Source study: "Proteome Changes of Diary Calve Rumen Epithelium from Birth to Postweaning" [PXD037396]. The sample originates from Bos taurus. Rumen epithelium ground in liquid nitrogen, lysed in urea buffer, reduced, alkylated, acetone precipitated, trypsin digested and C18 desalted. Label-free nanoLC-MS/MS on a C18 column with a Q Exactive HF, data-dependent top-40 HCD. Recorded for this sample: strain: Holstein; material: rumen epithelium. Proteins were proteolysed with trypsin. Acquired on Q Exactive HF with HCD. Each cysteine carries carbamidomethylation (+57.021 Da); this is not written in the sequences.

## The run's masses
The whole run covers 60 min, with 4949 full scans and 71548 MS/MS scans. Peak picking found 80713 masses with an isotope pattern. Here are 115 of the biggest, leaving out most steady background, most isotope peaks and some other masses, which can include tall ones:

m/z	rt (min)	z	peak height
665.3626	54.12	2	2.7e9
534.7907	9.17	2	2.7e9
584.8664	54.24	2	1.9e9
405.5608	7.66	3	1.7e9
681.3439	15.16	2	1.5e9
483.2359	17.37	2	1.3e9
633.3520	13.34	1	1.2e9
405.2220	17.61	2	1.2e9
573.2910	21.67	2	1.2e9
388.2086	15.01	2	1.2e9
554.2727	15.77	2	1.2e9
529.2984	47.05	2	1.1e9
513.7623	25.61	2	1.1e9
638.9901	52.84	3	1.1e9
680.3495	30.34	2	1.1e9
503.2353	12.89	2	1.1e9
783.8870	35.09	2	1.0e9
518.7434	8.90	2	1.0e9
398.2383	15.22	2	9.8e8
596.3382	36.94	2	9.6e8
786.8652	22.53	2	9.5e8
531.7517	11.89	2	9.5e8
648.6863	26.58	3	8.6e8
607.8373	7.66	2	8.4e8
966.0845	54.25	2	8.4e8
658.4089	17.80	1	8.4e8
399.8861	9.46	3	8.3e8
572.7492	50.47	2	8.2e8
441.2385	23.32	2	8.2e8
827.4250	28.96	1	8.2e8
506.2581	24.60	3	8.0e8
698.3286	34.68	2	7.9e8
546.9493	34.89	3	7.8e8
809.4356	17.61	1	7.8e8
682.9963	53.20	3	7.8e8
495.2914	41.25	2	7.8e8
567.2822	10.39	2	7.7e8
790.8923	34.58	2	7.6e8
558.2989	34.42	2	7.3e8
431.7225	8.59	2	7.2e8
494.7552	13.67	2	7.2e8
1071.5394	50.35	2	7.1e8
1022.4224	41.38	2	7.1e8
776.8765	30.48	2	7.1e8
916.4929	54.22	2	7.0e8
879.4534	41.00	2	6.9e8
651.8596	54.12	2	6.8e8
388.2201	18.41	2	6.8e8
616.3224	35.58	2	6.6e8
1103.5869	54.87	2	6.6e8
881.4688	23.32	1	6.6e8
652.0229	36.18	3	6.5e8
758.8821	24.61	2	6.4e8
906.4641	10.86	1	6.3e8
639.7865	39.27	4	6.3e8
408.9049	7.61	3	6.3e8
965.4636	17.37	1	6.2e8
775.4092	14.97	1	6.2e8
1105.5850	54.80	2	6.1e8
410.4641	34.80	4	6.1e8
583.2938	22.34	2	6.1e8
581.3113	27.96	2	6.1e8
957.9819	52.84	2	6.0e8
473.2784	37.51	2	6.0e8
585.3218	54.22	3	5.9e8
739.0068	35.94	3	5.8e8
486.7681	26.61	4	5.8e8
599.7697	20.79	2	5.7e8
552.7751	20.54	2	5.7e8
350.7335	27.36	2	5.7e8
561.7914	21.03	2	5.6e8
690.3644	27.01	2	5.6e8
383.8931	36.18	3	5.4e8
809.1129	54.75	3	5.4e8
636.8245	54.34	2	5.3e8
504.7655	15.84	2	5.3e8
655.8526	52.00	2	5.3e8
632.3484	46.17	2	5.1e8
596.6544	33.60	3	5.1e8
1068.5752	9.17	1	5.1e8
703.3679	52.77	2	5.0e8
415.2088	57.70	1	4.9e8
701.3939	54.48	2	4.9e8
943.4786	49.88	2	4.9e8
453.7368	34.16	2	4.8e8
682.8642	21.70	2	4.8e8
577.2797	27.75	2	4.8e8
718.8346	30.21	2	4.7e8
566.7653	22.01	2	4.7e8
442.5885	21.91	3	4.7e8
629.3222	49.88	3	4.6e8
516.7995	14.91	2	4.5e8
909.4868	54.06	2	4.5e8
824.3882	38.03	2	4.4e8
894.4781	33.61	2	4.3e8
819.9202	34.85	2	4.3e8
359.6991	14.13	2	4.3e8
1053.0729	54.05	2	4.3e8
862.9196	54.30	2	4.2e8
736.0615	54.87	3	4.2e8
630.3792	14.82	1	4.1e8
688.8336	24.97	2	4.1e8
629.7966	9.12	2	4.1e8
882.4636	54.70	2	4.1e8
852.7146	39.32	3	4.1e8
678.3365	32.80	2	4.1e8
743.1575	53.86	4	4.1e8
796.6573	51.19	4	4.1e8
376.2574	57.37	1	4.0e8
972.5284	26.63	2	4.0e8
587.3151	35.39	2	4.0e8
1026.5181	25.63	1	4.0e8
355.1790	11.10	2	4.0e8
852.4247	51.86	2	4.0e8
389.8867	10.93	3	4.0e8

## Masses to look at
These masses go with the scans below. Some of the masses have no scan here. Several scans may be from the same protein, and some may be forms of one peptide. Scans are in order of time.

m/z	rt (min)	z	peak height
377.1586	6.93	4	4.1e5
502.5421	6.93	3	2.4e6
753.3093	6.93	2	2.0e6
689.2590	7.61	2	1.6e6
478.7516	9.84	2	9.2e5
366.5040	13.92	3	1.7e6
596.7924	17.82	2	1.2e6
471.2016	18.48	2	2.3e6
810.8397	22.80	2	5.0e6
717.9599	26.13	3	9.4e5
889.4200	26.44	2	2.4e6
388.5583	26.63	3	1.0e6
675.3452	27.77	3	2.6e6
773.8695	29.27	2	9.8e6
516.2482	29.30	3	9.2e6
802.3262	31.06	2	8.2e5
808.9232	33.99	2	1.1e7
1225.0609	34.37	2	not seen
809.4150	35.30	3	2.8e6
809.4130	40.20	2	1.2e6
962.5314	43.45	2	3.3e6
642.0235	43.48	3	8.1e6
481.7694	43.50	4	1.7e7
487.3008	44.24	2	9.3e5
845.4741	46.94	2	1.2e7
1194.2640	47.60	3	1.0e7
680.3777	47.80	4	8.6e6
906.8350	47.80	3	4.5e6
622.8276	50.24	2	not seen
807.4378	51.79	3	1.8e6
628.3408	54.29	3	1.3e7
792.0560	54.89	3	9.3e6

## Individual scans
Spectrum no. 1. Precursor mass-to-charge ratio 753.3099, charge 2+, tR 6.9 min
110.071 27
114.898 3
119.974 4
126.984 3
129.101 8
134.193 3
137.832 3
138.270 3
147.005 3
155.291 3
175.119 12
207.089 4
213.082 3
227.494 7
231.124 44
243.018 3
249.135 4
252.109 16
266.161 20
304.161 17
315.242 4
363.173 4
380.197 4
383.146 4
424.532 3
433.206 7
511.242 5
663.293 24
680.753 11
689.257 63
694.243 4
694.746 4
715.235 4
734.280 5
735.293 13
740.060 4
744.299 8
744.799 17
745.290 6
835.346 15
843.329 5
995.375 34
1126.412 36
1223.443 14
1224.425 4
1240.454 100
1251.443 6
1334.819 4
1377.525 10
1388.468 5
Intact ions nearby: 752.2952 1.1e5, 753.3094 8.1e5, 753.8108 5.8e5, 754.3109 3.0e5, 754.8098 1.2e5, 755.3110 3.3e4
Ions assigned: 175.119: y1 +R | 304.161: y2 +E | 433.206: y3 +E | 663.293: y5 +TE | 835.346: y7 +GD | 995.375: y8 +C | 1126.412: y9 +M | 1240.454: y10 +N | 1377.525: y11 +H | 689.257: y11^2+ | 266.161: b2 +KH | 380.197: b3 +N | 511.242: b4 +M | 843.329: b7 +CGD | 1223.443: y10-NH3 | 680.753: y11-NH3^2+ | 249.135: b2-NH3 | 363.173: b3-NH3 | 744.299: precursor-H2O^2+ | 744.799: precursor-NH3^2+ | 252.109: HN internal | 110.071: H immonium
Likeliest peptide: KHNMCGDTEEER
Reliability: high, 99%

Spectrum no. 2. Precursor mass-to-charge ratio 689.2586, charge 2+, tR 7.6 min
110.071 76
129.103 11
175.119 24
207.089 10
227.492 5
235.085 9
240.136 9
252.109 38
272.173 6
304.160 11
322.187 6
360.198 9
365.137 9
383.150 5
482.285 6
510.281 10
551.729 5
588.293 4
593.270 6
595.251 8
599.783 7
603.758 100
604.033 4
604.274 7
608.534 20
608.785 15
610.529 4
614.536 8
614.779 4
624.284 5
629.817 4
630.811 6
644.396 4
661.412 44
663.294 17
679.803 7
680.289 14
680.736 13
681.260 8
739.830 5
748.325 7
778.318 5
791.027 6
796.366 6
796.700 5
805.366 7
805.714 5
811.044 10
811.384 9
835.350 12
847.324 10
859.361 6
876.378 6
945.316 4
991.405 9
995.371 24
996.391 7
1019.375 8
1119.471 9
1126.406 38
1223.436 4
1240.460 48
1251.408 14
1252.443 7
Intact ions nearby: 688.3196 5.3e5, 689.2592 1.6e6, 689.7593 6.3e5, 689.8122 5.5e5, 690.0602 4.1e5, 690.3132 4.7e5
Against scan 1, this peptide measures about 128.10 Da lighter. Recurring here: scan 1's y1, y2, y5, y7, y8, y9 and y10. Shifted by that mass: that scan's b4 to 383.150 (b3 here).
Ions assigned: 175.119: y1 +R | 304.160: y2 +E | 663.294: y5 +TEE | 778.318: y6 +D | 835.350: y7 +G | 995.371: y8 +C | 1126.406: y9 +M | 1240.460: y10 +N | 252.109: b2 +HN | 383.150: b3 +M | 945.316: b8 | 1223.436: y10-NH3 | 235.085: b2-NH3 | 365.137: b3-H2O | 110.071: H immonium
Likeliest peptide: HNMCGDTEEER
Reliability: high, 99%

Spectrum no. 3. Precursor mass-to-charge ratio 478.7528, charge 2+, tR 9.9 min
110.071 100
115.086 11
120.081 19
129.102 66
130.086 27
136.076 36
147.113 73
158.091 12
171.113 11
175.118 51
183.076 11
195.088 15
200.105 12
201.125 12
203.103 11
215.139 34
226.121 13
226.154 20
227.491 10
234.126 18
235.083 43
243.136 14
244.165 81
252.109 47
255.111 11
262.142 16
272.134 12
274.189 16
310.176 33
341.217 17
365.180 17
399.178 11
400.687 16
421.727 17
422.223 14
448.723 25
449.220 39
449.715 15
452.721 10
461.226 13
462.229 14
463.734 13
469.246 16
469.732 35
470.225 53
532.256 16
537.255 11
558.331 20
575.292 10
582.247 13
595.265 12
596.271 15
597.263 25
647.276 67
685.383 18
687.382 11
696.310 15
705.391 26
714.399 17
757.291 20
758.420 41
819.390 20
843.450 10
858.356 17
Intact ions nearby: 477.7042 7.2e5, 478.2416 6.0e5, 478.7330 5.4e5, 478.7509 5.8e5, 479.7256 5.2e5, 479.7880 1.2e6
Ions assigned: 147.113: y1 +K | 244.165: y2 +P | 558.331: y5 +SVQ | 705.391: y6 +F | 421.727: y7^2+ +H | 252.109: b2 +NH | 399.178: b3 +F | 129.102: y1-H2O | 130.086: y1-NH3 | 226.154: y2-H2O | 687.382: y6-H2O | 235.083: b2-NH3 | 696.310: b6-NH3 | 110.071: H immonium | 120.081: F immonium
Likeliest peptide: NHFSVQPK
Reliability: high, 99%

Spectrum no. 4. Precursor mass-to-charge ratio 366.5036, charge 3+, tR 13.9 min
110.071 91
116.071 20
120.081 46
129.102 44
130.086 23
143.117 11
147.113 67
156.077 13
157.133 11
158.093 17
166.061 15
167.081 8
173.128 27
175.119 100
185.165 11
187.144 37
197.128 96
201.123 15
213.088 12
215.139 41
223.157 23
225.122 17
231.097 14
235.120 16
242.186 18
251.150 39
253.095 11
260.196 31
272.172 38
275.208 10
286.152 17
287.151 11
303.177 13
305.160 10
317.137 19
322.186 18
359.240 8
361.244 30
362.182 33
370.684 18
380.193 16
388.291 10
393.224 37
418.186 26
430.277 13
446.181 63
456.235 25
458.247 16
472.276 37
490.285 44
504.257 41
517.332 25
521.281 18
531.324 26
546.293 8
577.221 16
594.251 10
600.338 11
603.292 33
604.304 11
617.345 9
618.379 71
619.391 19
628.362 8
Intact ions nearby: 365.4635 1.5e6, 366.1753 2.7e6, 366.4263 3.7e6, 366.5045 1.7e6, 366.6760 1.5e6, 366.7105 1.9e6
Ions assigned: 175.119: y1 +R | 322.186: y2 +F | 393.224: y3 +A | 521.281: y4 +Q | 317.137: b2 +RC | 446.181: b3 +E | 577.221: b4 +M | 158.093: y1-NH3 | 305.160: y2-NH3 | 504.257: y4-NH3 | 418.186: a3 | 120.081: F immonium
Likeliest peptide: RCEMQAFR
Reliability: high, 99%

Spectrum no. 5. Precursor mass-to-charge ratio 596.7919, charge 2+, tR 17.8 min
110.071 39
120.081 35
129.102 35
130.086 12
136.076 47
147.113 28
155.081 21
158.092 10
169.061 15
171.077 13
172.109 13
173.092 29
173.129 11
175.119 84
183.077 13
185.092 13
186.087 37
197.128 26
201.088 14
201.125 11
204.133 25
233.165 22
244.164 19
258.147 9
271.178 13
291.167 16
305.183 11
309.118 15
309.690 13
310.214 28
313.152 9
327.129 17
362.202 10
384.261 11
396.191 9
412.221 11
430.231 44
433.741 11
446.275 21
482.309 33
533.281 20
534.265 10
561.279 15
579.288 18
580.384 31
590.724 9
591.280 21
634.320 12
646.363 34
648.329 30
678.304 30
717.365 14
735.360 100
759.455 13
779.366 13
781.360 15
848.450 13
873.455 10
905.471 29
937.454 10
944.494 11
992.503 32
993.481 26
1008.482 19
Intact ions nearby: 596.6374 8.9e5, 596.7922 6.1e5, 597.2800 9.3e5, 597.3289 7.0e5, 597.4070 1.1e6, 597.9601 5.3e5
Ions assigned: 175.119: y1 +R | 446.275: y4 +SLA | 648.329: y6 +SD | 735.360: y7 +S | 848.450: y8 +L | 905.471: y9 +G | 992.503: y10 +S | 201.088: b2 +EA | 158.092: y1-NH3 | 717.365: y7-H2O | 183.077: b2-H2O | 327.129: b4-H2O | 173.092: a2 | 258.147: SGL internal
Likeliest peptide: EASGLSSDSLAR
Reliability: high, 99%

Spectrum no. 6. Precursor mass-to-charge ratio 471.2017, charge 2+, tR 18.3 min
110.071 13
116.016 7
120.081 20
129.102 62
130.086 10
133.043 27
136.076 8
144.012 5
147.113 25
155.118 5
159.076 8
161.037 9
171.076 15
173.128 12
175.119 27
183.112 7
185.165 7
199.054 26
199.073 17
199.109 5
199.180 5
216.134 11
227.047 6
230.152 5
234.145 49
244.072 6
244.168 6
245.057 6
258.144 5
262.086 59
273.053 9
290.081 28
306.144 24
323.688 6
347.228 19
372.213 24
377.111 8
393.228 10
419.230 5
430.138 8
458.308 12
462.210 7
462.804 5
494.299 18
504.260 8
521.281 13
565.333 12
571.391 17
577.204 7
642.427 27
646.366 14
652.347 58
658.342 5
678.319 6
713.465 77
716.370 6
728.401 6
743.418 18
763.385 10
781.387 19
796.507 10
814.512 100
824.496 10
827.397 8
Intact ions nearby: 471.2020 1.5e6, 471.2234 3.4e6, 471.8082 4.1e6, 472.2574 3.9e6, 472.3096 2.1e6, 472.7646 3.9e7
Against scan 4, this peptide measures about 156.10 Da lighter. Recurring here: scan 4's y1, y3 and y4. Moved by the same mass: that scan's b3 to 290.081 (b2 here).
Ions assigned: 175.119: y1 +R | 393.228: y3 +AF | 521.281: y4 +Q | 290.081: b2 +CE | 504.260: y4-NH3 | 133.043: a1 | 262.086: a2 | 120.081: F immonium
Likeliest peptide: CEMQAFR
Reliability: fairly high, 95%
Looks chimeric with: CESAFLSK, 2+, precursor 471.22. Ions: 147.113: y1 | 234.145: y2 | 347.228: y3 | 377.111: b3 | 494.299: y4 | 565.333: y5

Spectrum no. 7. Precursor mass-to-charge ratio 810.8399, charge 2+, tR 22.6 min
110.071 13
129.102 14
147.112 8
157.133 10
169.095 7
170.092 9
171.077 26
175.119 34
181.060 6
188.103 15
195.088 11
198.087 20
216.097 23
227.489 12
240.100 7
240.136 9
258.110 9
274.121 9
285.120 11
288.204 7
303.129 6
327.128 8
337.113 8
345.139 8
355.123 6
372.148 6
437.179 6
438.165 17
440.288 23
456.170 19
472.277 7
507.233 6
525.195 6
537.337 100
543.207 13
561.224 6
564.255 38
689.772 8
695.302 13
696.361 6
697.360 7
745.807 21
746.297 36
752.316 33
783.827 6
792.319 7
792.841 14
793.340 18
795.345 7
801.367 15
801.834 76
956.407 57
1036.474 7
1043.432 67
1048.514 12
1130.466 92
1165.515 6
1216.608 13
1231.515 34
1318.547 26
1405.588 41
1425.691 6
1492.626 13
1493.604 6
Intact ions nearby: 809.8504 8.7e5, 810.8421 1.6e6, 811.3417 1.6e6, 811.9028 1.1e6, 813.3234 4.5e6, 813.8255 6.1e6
Ions assigned: 175.119: y1 +R | 507.233: y5 | 564.255: y6 +G | 752.316: y8 +GM | 956.407: y10 +FG | 1043.432: y11 +S | 1130.466: y12 +S | 1231.515: y13 +T | 1318.547: y14 +S | 1405.588: y15 +S | 216.097: b2 +QS | 303.129: b3 +S | 198.087: b2-H2O | 285.120: b3-H2O | 372.148: b4-H2O | 188.103: a2 | 801.834: precursor-H2O^2+
Likeliest peptide: QSSSTSSFGGMGGGSMR
Reliability: high, 99%

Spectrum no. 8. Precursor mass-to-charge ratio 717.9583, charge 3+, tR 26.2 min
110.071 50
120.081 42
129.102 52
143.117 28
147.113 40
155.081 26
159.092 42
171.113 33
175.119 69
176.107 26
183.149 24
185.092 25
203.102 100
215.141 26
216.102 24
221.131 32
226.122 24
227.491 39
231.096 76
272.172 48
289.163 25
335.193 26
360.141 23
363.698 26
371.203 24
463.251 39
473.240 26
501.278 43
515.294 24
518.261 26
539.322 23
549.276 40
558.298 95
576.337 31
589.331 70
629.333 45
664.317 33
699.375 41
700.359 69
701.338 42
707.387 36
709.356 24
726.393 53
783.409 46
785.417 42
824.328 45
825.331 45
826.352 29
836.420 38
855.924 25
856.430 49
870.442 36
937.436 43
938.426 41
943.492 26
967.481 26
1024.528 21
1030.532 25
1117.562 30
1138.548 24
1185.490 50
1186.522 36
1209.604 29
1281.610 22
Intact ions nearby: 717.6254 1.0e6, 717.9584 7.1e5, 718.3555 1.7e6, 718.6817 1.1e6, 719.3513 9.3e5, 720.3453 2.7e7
Ions assigned: 147.113: y1 +K | 371.203: y3 +SH | 785.417: y7 | 943.492: y9 +SA | 1030.532: y10 +S | 1117.562: y11 +S | 129.102: y1-H2O | 110.071: H immonium | 159.092: W immonium
Likeliest peptide: WEDDDEDESSSASDVLSHK via the M+1 peak
Reliability: fairly high, 90%

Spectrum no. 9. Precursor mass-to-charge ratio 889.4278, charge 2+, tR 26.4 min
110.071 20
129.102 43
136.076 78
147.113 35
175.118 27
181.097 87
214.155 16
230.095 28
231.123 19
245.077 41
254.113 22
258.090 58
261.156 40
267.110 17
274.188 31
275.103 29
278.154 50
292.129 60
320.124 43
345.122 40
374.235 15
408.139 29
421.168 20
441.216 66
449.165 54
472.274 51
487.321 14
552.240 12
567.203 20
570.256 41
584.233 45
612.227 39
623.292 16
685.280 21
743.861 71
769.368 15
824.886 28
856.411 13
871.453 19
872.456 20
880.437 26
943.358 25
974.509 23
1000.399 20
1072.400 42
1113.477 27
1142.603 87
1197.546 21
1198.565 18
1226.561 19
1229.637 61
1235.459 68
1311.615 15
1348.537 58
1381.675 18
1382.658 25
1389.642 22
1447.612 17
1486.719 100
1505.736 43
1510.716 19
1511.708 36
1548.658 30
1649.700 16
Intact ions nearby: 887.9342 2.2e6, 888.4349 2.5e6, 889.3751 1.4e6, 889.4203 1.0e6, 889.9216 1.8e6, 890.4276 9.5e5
Ions assigned: 147.113: y1 +K | 261.156: y2 +N | 374.235: y3 +I | 487.321: y4 +L | 974.509: y8 | 1142.603: y10 +PA | 1229.637: y11 +S | 1486.719: y13 +PC | 743.861: y13^2+ | 292.129: b2 +YQ | 129.102: y1-H2O | 275.103: b2-NH3 | 345.122: PCS internal | 136.076: Y immonium
Likeliest peptide: YQPCSPATQEELINK
Reliability: high, 99%

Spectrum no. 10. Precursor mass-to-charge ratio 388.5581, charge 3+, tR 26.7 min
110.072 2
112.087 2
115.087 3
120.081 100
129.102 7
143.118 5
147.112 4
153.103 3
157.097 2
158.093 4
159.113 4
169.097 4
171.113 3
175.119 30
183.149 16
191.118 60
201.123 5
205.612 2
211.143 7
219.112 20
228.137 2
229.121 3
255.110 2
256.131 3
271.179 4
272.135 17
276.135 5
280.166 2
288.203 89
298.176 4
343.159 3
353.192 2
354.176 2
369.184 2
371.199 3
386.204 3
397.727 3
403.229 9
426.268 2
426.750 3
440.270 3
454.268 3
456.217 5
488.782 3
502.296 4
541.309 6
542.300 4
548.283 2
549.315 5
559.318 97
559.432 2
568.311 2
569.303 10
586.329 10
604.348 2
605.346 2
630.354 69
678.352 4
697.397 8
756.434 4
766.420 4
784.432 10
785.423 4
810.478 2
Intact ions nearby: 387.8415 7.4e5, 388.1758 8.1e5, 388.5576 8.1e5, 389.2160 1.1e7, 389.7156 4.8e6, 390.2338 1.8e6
Ions assigned: no ion series assigned
Likeliest peptide: unidentified

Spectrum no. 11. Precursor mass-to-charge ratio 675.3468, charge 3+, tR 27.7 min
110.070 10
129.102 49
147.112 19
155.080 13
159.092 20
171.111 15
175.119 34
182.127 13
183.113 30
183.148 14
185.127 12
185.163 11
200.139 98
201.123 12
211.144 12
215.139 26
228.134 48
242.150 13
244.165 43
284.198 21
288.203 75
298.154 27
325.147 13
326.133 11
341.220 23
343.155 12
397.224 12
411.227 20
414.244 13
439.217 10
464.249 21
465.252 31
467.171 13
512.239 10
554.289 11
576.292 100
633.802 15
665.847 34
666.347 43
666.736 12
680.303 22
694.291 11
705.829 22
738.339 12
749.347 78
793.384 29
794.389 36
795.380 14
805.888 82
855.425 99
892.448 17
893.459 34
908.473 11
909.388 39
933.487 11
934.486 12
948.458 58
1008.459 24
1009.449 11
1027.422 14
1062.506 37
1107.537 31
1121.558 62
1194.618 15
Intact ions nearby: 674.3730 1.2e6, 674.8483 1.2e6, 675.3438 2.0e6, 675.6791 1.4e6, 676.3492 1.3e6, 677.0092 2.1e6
Ions assigned: 175.119: y1 +R | 512.239: y4 +YSS | 738.339: y6 +PE | 576.292: y10^2+ | 633.802: y11^2+ +N[+0.9840] | 705.829: y13^2+ +GS | 749.347: y14^2+ +S | 805.888: y15^2+ +L | 855.425: y16^2+ +V | 948.458: y17^2+ +W | 414.244: b3 +KWV | 439.217: y7-NH3^2+ | 298.154: b2-NH3 | 397.224: b3-NH3 | 159.092: W immonium
Likeliest peptide: KWVLSGSN[+0.9840]GVTRPEYSSR
Reliability: high, 98%

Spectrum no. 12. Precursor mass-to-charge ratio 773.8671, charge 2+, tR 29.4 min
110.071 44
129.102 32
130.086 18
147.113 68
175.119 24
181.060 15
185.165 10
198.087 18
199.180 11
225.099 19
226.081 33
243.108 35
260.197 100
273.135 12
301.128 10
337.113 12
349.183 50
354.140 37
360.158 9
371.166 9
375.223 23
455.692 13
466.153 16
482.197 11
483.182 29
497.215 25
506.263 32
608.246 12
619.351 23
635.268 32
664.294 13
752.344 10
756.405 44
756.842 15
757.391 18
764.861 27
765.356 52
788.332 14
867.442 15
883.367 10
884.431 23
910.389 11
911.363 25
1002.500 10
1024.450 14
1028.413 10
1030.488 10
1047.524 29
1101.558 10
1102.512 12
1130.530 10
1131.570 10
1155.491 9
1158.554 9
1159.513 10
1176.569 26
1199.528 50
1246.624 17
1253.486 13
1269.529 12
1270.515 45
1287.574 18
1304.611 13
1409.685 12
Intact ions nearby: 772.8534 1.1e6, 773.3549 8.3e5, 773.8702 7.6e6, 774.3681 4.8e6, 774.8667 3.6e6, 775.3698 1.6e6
Ions assigned: 147.113: y1 +K | 260.197: y2 +I | 375.223: y3 +D | 506.263: y4 +M | 619.351: y5 +L | 756.405: y6 +H | 1047.524: y8 +YQ | 1176.569: y9 +E | 1304.611: y10 +Q | 243.108: b2 +QN | 371.166: b3 +Q | 129.102: y1-H2O | 130.086: y1-NH3 | 867.442: y7-NH3 | 1030.488: y8-NH3 | 1158.554: y9-H2O | 225.099: b2-H2O | 226.081: b2-NH3 | 354.140: b3-NH3 | 482.197: b4-H2O | 483.182: b4-NH3 | 910.389: b7-H2O | 911.363: b7-NH3 | 455.692: b7-H2O^2+ | 1024.450: b8-NH3 | 1155.491: b9-NH3 | 1269.529: b10-H2O | 1270.515: b10-NH3 | 635.268: b10-H2O^2+ | 764.861: precursor-H2O^2+ | 765.356: precursor-NH3^2+ | 360.158: LMD internal | 497.215: HLMD internal | 110.071: H immonium
Likeliest peptide: QNQEYQHLMDIK
Reliability: high, 99%

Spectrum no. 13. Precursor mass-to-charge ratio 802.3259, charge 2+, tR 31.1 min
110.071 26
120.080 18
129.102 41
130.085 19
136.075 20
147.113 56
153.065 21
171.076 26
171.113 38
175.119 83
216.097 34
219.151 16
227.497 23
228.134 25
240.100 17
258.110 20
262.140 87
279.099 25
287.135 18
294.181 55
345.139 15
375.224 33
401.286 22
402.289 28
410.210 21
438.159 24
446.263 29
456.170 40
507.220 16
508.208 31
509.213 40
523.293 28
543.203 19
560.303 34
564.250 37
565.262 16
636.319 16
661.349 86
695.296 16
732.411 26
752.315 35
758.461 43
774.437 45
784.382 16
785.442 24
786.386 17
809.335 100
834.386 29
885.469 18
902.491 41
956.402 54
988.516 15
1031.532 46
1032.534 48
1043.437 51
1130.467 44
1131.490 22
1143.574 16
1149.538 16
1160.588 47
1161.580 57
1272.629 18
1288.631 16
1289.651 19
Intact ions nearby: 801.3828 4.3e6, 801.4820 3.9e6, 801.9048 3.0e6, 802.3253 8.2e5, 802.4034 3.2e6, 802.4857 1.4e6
Compared with scan 7, this peptide measures about 17.03 Da lighter. Recurring here: that scan's y1, y6, y8, y10, y11 and y12.
Ions assigned: 175.119: y1 +R | 564.250: y6 | 695.296: y7 +M | 752.315: y8 +G | 809.335: y9 +G | 956.402: y10 +F | 1043.437: y11 +S | 1130.467: y12 +S | 456.170: b5-H2O | 543.203: b6-H2O | 171.076: a2 | 258.110: a3 | 120.080: F immonium
Likeliest peptide: [-17.0265]-QSSSTSSFGGMGGGSMR
Reliability: high, 99%
Looks chimeric with: LGGSQEEQITNAIDK, 2+, precursor 801.90. Ions: 147.113: y1 | 171.113: b2 | 228.134: b3 | 262.140: y2 | 375.224: y3 | 560.303: y5 | 661.349: y6 | 774.437: y7 | 902.491: y8 | 1031.532: y9 | 1288.631: y11

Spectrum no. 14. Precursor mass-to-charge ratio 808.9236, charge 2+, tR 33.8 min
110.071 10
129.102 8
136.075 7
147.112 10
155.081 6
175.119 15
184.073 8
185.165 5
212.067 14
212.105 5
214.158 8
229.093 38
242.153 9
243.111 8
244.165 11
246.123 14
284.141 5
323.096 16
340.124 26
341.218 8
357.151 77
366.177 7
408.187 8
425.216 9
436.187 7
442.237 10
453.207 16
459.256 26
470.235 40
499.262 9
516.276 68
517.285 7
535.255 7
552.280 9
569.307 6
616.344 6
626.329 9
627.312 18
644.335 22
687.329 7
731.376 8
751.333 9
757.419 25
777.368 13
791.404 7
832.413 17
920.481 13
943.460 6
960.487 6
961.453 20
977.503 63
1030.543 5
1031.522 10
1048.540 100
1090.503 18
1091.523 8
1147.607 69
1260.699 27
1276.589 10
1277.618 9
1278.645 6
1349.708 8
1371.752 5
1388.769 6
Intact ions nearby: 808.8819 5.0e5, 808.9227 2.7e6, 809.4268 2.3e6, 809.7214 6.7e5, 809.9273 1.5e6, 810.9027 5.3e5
Ions assigned: 147.112: y1 +K | 459.256: y4 +PNT | 516.276: y5 +G | 644.335: y6 +Q | 757.419: y7 +L | 920.481: y8 +Y | 977.503: y9 +G | 1048.540: y10 +A | 1147.607: y11 +V | 1260.699: y12 +L | 229.093: b2 +NN | 357.151: b3 +Q | 470.235: b4 +L | 569.307: b5 +V | 129.102: y1-H2O | 626.329: y6-H2O | 627.312: y6-NH3 | 960.487: y9-NH3 | 1031.522: y10-NH3 | 212.067: b2-NH3 | 340.124: b3-NH3 | 453.207: b4-NH3 | 552.280: b5-NH3 | 442.237: a4 | 155.081: GP internal | 341.218: QLV internal | 136.075: Y immonium
Likeliest peptide: NNQLVAGYLQGPNTK
Reliability: high, 99%

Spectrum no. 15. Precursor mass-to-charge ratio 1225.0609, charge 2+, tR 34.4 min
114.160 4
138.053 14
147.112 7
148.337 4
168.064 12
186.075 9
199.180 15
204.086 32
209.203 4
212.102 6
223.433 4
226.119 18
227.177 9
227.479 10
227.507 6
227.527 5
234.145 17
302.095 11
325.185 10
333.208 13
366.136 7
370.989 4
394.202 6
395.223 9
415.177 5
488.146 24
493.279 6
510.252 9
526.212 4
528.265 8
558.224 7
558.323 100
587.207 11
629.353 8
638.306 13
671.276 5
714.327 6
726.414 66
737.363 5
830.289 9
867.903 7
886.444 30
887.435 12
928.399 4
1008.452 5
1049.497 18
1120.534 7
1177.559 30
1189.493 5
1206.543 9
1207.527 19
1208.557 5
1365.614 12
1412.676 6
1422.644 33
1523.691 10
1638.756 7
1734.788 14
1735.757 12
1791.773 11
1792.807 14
Ions assigned: 147.112: y1 +K | 234.145: y2 +S | 333.208: y3 +V | 558.323: y5 +PQ | 629.353: y6 +A | 726.414: y7 +P | 886.444: y8 +C | 1049.497: y9 +Y | 1120.534: y10 +A | 1177.559: y11 +G | 1365.614: y13 +GM | 1422.644: y14 +G | 1523.691: y15 +T | 1734.788: y17 +PN | 867.903: y17^2+ | 227.177: b2 +LL | 528.265: b5 +EGD | 714.327: b7 +EG | 395.223: b4-H2O | 510.252: b5-H2O | 1008.452: b10-H2O | 199.180: a2 | 212.102: PN internal | 226.119: PQ internal | 302.095: EGD internal | 325.185: PQV internal | 415.177: LEGD internal
Likeliest peptide: LLEGDEGPNTGGMGAYCPAPQVSK via the M+1 peak
Reliability: fairly high, 90%

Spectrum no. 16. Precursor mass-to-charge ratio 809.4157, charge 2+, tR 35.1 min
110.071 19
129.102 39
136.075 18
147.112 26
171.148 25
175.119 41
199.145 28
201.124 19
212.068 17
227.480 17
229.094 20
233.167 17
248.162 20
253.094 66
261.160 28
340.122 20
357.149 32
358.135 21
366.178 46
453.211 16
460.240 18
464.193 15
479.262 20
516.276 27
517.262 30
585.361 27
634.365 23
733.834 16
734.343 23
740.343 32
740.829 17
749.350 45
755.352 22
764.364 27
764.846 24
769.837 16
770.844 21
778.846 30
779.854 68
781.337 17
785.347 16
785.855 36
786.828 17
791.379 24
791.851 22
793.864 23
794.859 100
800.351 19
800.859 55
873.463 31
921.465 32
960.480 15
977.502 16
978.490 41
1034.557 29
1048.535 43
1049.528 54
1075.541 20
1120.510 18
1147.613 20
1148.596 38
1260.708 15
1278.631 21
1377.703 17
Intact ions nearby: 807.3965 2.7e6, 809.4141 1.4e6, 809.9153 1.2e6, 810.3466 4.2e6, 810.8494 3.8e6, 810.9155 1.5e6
Against scan 14, this peptide measures about 0.98 Da heavier. The peaks in common include that scan's b2, b3 and y1. Shifted by that mass: scan 14's y4 to 460.240, y5 to 517.262, y8 to 921.465, y9 to 978.490, y10 to 1049.528.
Ions assigned: 147.112: y1 +K | 248.162: y2 +T | 460.240: y4 +PN[+0.9840] | 517.262: y5 +G | 921.465: y8 +YLQ | 978.490: y9 +G | 1049.528: y10 +A | 1148.596: y11 +V | 229.094: b2 +NN | 357.149: b3 +Q | 129.102: y1-H2O | 960.480: y9-H2O | 212.068: b2-NH3 | 340.122: b3-NH3 | 453.211: b4-NH3 | 136.075: Y immonium
Likeliest peptide: NNQLVAGYLQGPN[+0.9840]TK
Reliability: fairly high, 95%

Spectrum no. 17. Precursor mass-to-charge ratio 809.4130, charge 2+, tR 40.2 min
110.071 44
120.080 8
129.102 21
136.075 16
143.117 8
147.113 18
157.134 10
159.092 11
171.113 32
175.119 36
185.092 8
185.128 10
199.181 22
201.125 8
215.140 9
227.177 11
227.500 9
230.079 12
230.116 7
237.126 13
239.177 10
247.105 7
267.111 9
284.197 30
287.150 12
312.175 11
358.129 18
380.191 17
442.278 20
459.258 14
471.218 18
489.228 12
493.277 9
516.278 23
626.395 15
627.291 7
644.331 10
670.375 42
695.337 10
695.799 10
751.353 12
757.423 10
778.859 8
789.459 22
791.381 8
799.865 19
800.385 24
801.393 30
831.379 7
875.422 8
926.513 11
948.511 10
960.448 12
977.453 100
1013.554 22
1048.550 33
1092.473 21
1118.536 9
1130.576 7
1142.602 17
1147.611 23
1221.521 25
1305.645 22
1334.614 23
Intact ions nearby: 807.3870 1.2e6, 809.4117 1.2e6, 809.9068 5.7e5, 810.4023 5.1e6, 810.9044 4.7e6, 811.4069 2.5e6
Against scan 14, this peptide measures about 0.98 Da heavier. Shared peaks include scan 14's y1, y4, y5, y6, y7, y10 and y11. Moved by the same mass: scan 14's b2 to 230.079, b3 to 358.129, b4 to 471.218.
Ions assigned: 147.113: y1 +K | 459.258: y4 +PNT | 516.278: y5 +G | 644.331: y6 +Q | 757.423: y7 +L | 1048.550: y10 +AGY | 1147.611: y11 +V | 230.079: b2 +N[+0.9840]N | 358.129: b3 +Q | 471.218: b4 +L | 129.102: y1-H2O | 1130.576: y11-NH3 | 136.075: Y immonium
Likeliest peptide: N[+0.9840]NQLVAGYLQGPNTK
Reliability: medium, 70%
Alternatives: NN[+0.9840]QLVAGYLQGPNTK, very low, 30%
Localization is not certain.

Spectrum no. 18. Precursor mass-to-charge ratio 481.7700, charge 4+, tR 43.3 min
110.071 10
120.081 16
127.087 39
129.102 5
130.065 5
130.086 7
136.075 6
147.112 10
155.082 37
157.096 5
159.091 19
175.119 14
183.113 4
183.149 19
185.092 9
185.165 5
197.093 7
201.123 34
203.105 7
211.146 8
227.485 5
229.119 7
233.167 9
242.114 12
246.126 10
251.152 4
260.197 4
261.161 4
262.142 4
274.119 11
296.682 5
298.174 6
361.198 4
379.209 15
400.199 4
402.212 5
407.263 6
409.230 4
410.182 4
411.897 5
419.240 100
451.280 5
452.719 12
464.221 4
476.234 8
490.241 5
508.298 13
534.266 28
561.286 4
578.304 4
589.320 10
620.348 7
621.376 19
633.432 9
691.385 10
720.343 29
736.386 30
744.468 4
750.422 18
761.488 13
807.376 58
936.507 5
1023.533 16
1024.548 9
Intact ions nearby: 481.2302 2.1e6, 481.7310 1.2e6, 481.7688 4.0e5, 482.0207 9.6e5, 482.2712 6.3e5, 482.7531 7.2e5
Ions assigned: 409.230: y3 +RPH | 508.298: y4 +V | 621.376: y5 +L | 750.422: y6 +E | 936.507: y7 +W | 1023.533: y8 +S | 411.897: y10^3+ +PL | 379.209: b3 +LQH | 620.348: b5 +LQ | 691.385: b6 +A | 361.198: b3-H2O | 110.071: H immonium | 159.091: W immonium
Likeliest peptide: LQHLQAPLSWELVRPH
Reliability: high, 99%

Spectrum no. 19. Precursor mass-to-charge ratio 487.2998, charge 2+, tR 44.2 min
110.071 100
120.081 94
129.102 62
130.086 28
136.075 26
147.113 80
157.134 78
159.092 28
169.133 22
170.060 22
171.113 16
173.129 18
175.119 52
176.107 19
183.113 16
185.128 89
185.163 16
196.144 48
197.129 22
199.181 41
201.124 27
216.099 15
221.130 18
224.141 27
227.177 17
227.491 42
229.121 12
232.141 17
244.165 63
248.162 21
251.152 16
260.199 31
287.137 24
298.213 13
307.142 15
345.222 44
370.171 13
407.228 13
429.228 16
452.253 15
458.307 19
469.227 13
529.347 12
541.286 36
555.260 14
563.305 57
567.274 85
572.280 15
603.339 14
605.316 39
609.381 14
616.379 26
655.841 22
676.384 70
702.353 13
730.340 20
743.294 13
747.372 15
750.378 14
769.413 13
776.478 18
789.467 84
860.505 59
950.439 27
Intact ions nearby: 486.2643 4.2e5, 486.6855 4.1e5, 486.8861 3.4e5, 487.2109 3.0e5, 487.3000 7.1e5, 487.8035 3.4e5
Ions assigned: 147.113: y1 +K | 563.305: y5 | 676.384: y6 +I | 789.467: y7 +L | 860.505: y8 +A | 185.128: b2 +IA | 298.213: b3 +L | 129.102: y1-H2O | 130.086: y1-NH3 | 157.134: a2
Likeliest peptide: IALITVTDK
Reliability: fairly high, 85%

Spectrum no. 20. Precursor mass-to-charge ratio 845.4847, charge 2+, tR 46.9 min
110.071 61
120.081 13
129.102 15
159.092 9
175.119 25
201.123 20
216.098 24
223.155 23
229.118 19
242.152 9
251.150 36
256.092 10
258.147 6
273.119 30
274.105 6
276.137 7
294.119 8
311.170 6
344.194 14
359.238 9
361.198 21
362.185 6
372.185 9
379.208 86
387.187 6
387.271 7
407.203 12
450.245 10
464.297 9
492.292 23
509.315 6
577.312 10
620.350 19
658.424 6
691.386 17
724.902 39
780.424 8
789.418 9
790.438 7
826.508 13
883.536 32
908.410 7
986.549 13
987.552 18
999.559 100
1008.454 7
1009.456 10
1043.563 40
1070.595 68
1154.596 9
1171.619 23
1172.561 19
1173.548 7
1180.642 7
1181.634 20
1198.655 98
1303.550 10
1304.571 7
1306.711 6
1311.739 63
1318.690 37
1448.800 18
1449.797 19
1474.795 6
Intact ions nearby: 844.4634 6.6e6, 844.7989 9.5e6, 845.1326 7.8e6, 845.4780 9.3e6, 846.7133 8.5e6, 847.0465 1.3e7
Compared with scan 18, the neutral mass is about 234.10 Da lighter. The peaks in common include that scan's b3, b5 and b6. Shifted by that mass: that scan's y5 to 387.271 (y3 here), y8 to 789.418 (y6 here).
Ions assigned: 175.119: y1 +R | 387.271: y3 +LV | 789.418: y6 +SWE | 999.559: y8 +PL | 1070.595: y9 +A | 1198.655: y10 +Q | 1311.739: y11 +L | 1448.800: y12 +H | 724.902: y12^2+ | 242.152: b2 +LQ | 379.208: b3 +H | 492.292: b4 +L | 620.350: b5 +Q | 691.386: b6 +A | 1180.642: y10-H2O | 1181.634: y10-NH3 | 780.424: y13-NH3^2+ | 361.198: b3-H2O | 362.185: b3-NH3 | 464.297: a4 | 201.123: LS internal | 223.155: HL-CO internal | 251.150: HL internal | 450.245: HLQA internal | 110.071: H immonium | 159.092: W immonium | 1449.797: y12 iso1
Likeliest peptide: LQHLQAPLSWELVR
Reliability: fairly high, 90%

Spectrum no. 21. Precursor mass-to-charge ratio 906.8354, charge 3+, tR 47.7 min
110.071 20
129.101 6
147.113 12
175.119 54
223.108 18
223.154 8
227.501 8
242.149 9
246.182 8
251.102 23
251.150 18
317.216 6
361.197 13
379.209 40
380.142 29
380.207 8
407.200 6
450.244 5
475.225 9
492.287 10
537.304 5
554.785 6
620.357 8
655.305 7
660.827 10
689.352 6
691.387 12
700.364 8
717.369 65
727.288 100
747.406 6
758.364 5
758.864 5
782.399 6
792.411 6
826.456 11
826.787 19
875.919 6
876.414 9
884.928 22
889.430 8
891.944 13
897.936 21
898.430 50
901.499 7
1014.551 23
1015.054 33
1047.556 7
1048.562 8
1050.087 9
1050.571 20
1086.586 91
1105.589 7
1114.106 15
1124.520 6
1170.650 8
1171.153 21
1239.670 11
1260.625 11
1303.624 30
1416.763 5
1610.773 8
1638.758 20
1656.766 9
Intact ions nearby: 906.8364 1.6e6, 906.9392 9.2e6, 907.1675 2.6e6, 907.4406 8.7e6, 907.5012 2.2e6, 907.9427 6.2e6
Compared with scan 18, this peptide measures about 794.43 Da heavier. The peaks in common include scan 18's b3, b5 and b6.
Ions assigned: 147.113: y1 +K | 246.182: y2 +V | 317.216: y3 +A | 537.304: y5 +GY | 700.364: y6 +Y | 1047.556: y9 +PHI | 1014.551: y17^2+ | 1050.087: y18^2+ +A | 1114.106: y19^2+ +Q | 1170.650: y20^2+ +L | 826.456: y21^3+ +H | 242.149: b2 +LQ | 379.209: b3 +H | 492.287: b4 +L | 620.357: b5 +Q | 691.387: b6 +A | 1416.763: b12 | 129.101: y1-H2O | 1105.589: y19-NH3^2+ | 361.197: b3-H2O | 450.244: HLQA internal | 110.071: H immonium | 826.787: y21^3+ iso1 | 1015.054: y17^2+ iso1 | 1048.562: y9 iso1 | 1171.153: y20^2+ iso1
Likeliest peptide: LQHLQAPLSWELVRPHIYGYAVK
Reliability: high, 99%

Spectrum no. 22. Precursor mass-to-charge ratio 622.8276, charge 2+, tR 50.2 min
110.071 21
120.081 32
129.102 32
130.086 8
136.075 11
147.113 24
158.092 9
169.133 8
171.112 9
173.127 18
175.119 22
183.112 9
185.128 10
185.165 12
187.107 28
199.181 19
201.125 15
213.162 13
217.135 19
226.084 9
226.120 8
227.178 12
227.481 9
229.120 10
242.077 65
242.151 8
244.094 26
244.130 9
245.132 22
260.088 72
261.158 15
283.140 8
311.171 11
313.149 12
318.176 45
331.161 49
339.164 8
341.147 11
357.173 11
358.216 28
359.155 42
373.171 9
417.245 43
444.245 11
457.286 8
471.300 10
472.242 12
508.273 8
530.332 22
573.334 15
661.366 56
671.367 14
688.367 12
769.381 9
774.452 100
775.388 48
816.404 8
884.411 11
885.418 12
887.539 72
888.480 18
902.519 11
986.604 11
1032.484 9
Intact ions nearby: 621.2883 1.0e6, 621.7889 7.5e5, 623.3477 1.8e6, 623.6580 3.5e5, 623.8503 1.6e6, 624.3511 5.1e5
Ions assigned: 175.119: y1 +R | 688.367: y6 | 775.388: y7 +S | 888.480: y8 +I | 244.094: b2 +EN | 357.173: b3 +L | 158.092: y1-NH3 | 226.084: b2-H2O | 339.164: b3-H2O
Likeliest peptide: ENLISALEEAR
Reliability: fairly high, 90%
Looks chimeric with: GSDVIIMLVGNK, 2+, precursor 623.35. Ions: 147.113: y1 | 260.088: b3 | 261.158: y2 | 318.176: y3 | 359.155: b4 | 417.245: y4 | 472.242: b5 | 530.332: y5 | 774.452: y7 | 887.539: y8 | 986.604: y9

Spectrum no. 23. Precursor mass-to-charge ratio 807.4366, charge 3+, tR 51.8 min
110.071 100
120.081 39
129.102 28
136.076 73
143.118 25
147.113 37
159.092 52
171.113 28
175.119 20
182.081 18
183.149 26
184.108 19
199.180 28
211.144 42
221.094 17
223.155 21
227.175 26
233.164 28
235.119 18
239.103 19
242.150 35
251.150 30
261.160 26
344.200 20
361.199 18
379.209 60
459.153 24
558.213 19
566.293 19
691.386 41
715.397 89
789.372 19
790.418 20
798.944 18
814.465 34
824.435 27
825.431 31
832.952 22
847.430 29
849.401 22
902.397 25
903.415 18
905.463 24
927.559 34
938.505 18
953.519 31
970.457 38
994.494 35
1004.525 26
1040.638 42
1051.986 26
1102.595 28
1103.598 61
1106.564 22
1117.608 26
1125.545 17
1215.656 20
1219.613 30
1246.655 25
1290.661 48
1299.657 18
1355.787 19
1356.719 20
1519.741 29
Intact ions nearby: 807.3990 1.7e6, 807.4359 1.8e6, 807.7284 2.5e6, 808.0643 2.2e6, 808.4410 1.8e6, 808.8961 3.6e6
Compared with scan 21, this peptide measures about 298.20 Da lighter. Recurring here: that scan's b2, b3 and b6. Shifted by that mass: scan 21's y5 to 239.103 (y2 here).
Ions assigned: 182.081: y1 +Y | 239.103: y2 +G | 905.463: y7 | 1004.525: y8 +V | 1117.608: y9 +L | 1246.655: y10 +E | 1519.741: y12 +SW | 242.150: b2 +LQ | 379.209: b3 +H | 691.386: b6 +LQA | 953.519: b16^2+ | 361.199: b3-H2O | 110.071: H immonium | 136.076: Y immonium | 159.092: W immonium
Likeliest peptide: LQHLQAPLSWELVRPHIYGY
Reliability: high, 99%

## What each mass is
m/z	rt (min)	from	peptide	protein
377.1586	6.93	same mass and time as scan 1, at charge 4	KHNMCGDTEEER	GSTM3
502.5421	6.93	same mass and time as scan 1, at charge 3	KHNMCGDTEEER	GSTM3
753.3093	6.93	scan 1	KHNMCGDTEEER	GSTM3
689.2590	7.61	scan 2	HNMCGDTEEER	GSTM3
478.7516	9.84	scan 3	NHFSVQPK	GART
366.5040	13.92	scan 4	RCEMQAFR	IL1RN
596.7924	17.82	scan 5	EASGLSSDSLAR	ESRP2
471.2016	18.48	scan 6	CEMQAFR	IL1RN
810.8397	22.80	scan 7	QSSSTSSFGGMGGGSMR	KRT19 (or a close relative)
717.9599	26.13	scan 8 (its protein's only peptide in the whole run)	WEDDDEDESSSASDVLSHK via the M+1 peak	RAB11FIP1 (rests on one peptide)
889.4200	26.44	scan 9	YQPCSPATQEELINK	GFM1
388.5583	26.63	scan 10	unlabelled	-
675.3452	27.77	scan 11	KWVLSGSN[+0.9840]GVTRPEYSSR	THY1
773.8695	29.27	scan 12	QNQEYQHLMDIK	KRT19 (or a close relative)
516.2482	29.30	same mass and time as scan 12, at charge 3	QNQEYQHLMDIK	KRT19 (or a close relative)
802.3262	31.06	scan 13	[-17.0265]-QSSSTSSFGGMGGGSMR	KRT19 (or a close relative)
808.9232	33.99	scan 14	NNQLVAGYLQGPNTK	IL1RN
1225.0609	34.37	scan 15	LLEGDEGPNTGGMGAYCPAPQVSK via the M+1 peak	GART
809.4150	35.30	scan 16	NNQLVAGYLQGPN[+0.9840]TK	IL1RN
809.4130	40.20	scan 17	N[+0.9840]NQLVAGYLQGPNTK (site uncertain)	IL1RN
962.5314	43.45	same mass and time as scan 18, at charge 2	LQHLQAPLSWELVRPH	METTL7A
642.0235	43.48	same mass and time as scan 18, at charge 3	LQHLQAPLSWELVRPH	METTL7A
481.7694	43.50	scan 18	LQHLQAPLSWELVRPH	METTL7A
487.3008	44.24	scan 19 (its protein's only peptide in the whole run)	IALITVTDK	Cadherin domain-containing protein (A0AAA9T1H2) (rests on one peptide)
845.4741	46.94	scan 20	LQHLQAPLSWELVR	METTL7A
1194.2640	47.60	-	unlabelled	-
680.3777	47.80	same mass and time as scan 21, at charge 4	LQHLQAPLSWELVRPHIYGYAVK	METTL7A
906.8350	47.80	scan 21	LQHLQAPLSWELVRPHIYGYAVK	METTL7A
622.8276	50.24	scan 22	ENLISALEEAR	GART
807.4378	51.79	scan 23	LQHLQAPLSWELVRPHIYGY	METTL7A
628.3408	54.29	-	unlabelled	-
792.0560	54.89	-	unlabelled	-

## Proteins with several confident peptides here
- Scans 1 and 2: 2 peptides of Glutathione S-transferase (GSTM3, Q2KIV8). These scans cover residues 87-98 of its 225 residues.
- Scans 3, 15 and 22: 3 peptides of Trifunctional purine biosynthetic protein adenosine-3 (GART, Q59A32). These scans cover residues 221-244, 394-404 and 799-806 of its 1010 residues.
- Scans 4, 6, 14, 16 and 17: 3 peptides of Interleukin-1 receptor antagonist protein (IL1RN, O77482). These scans cover residues 30-37 and 50-64 of its 174 residues.
- Scans 7, 12 and 13: 2 peptides of Keratin, type I cytoskeletal 19 (KRT19, P08728). These scans cover residues 8-24 and 358-369 of its 399 residues.
- Scans 18, 20, 21 and 23: 4 peptides of Methyltransferase like 7A (METTL7A, Q3MHK8). These scans cover residues 222-244 of its 244 residues.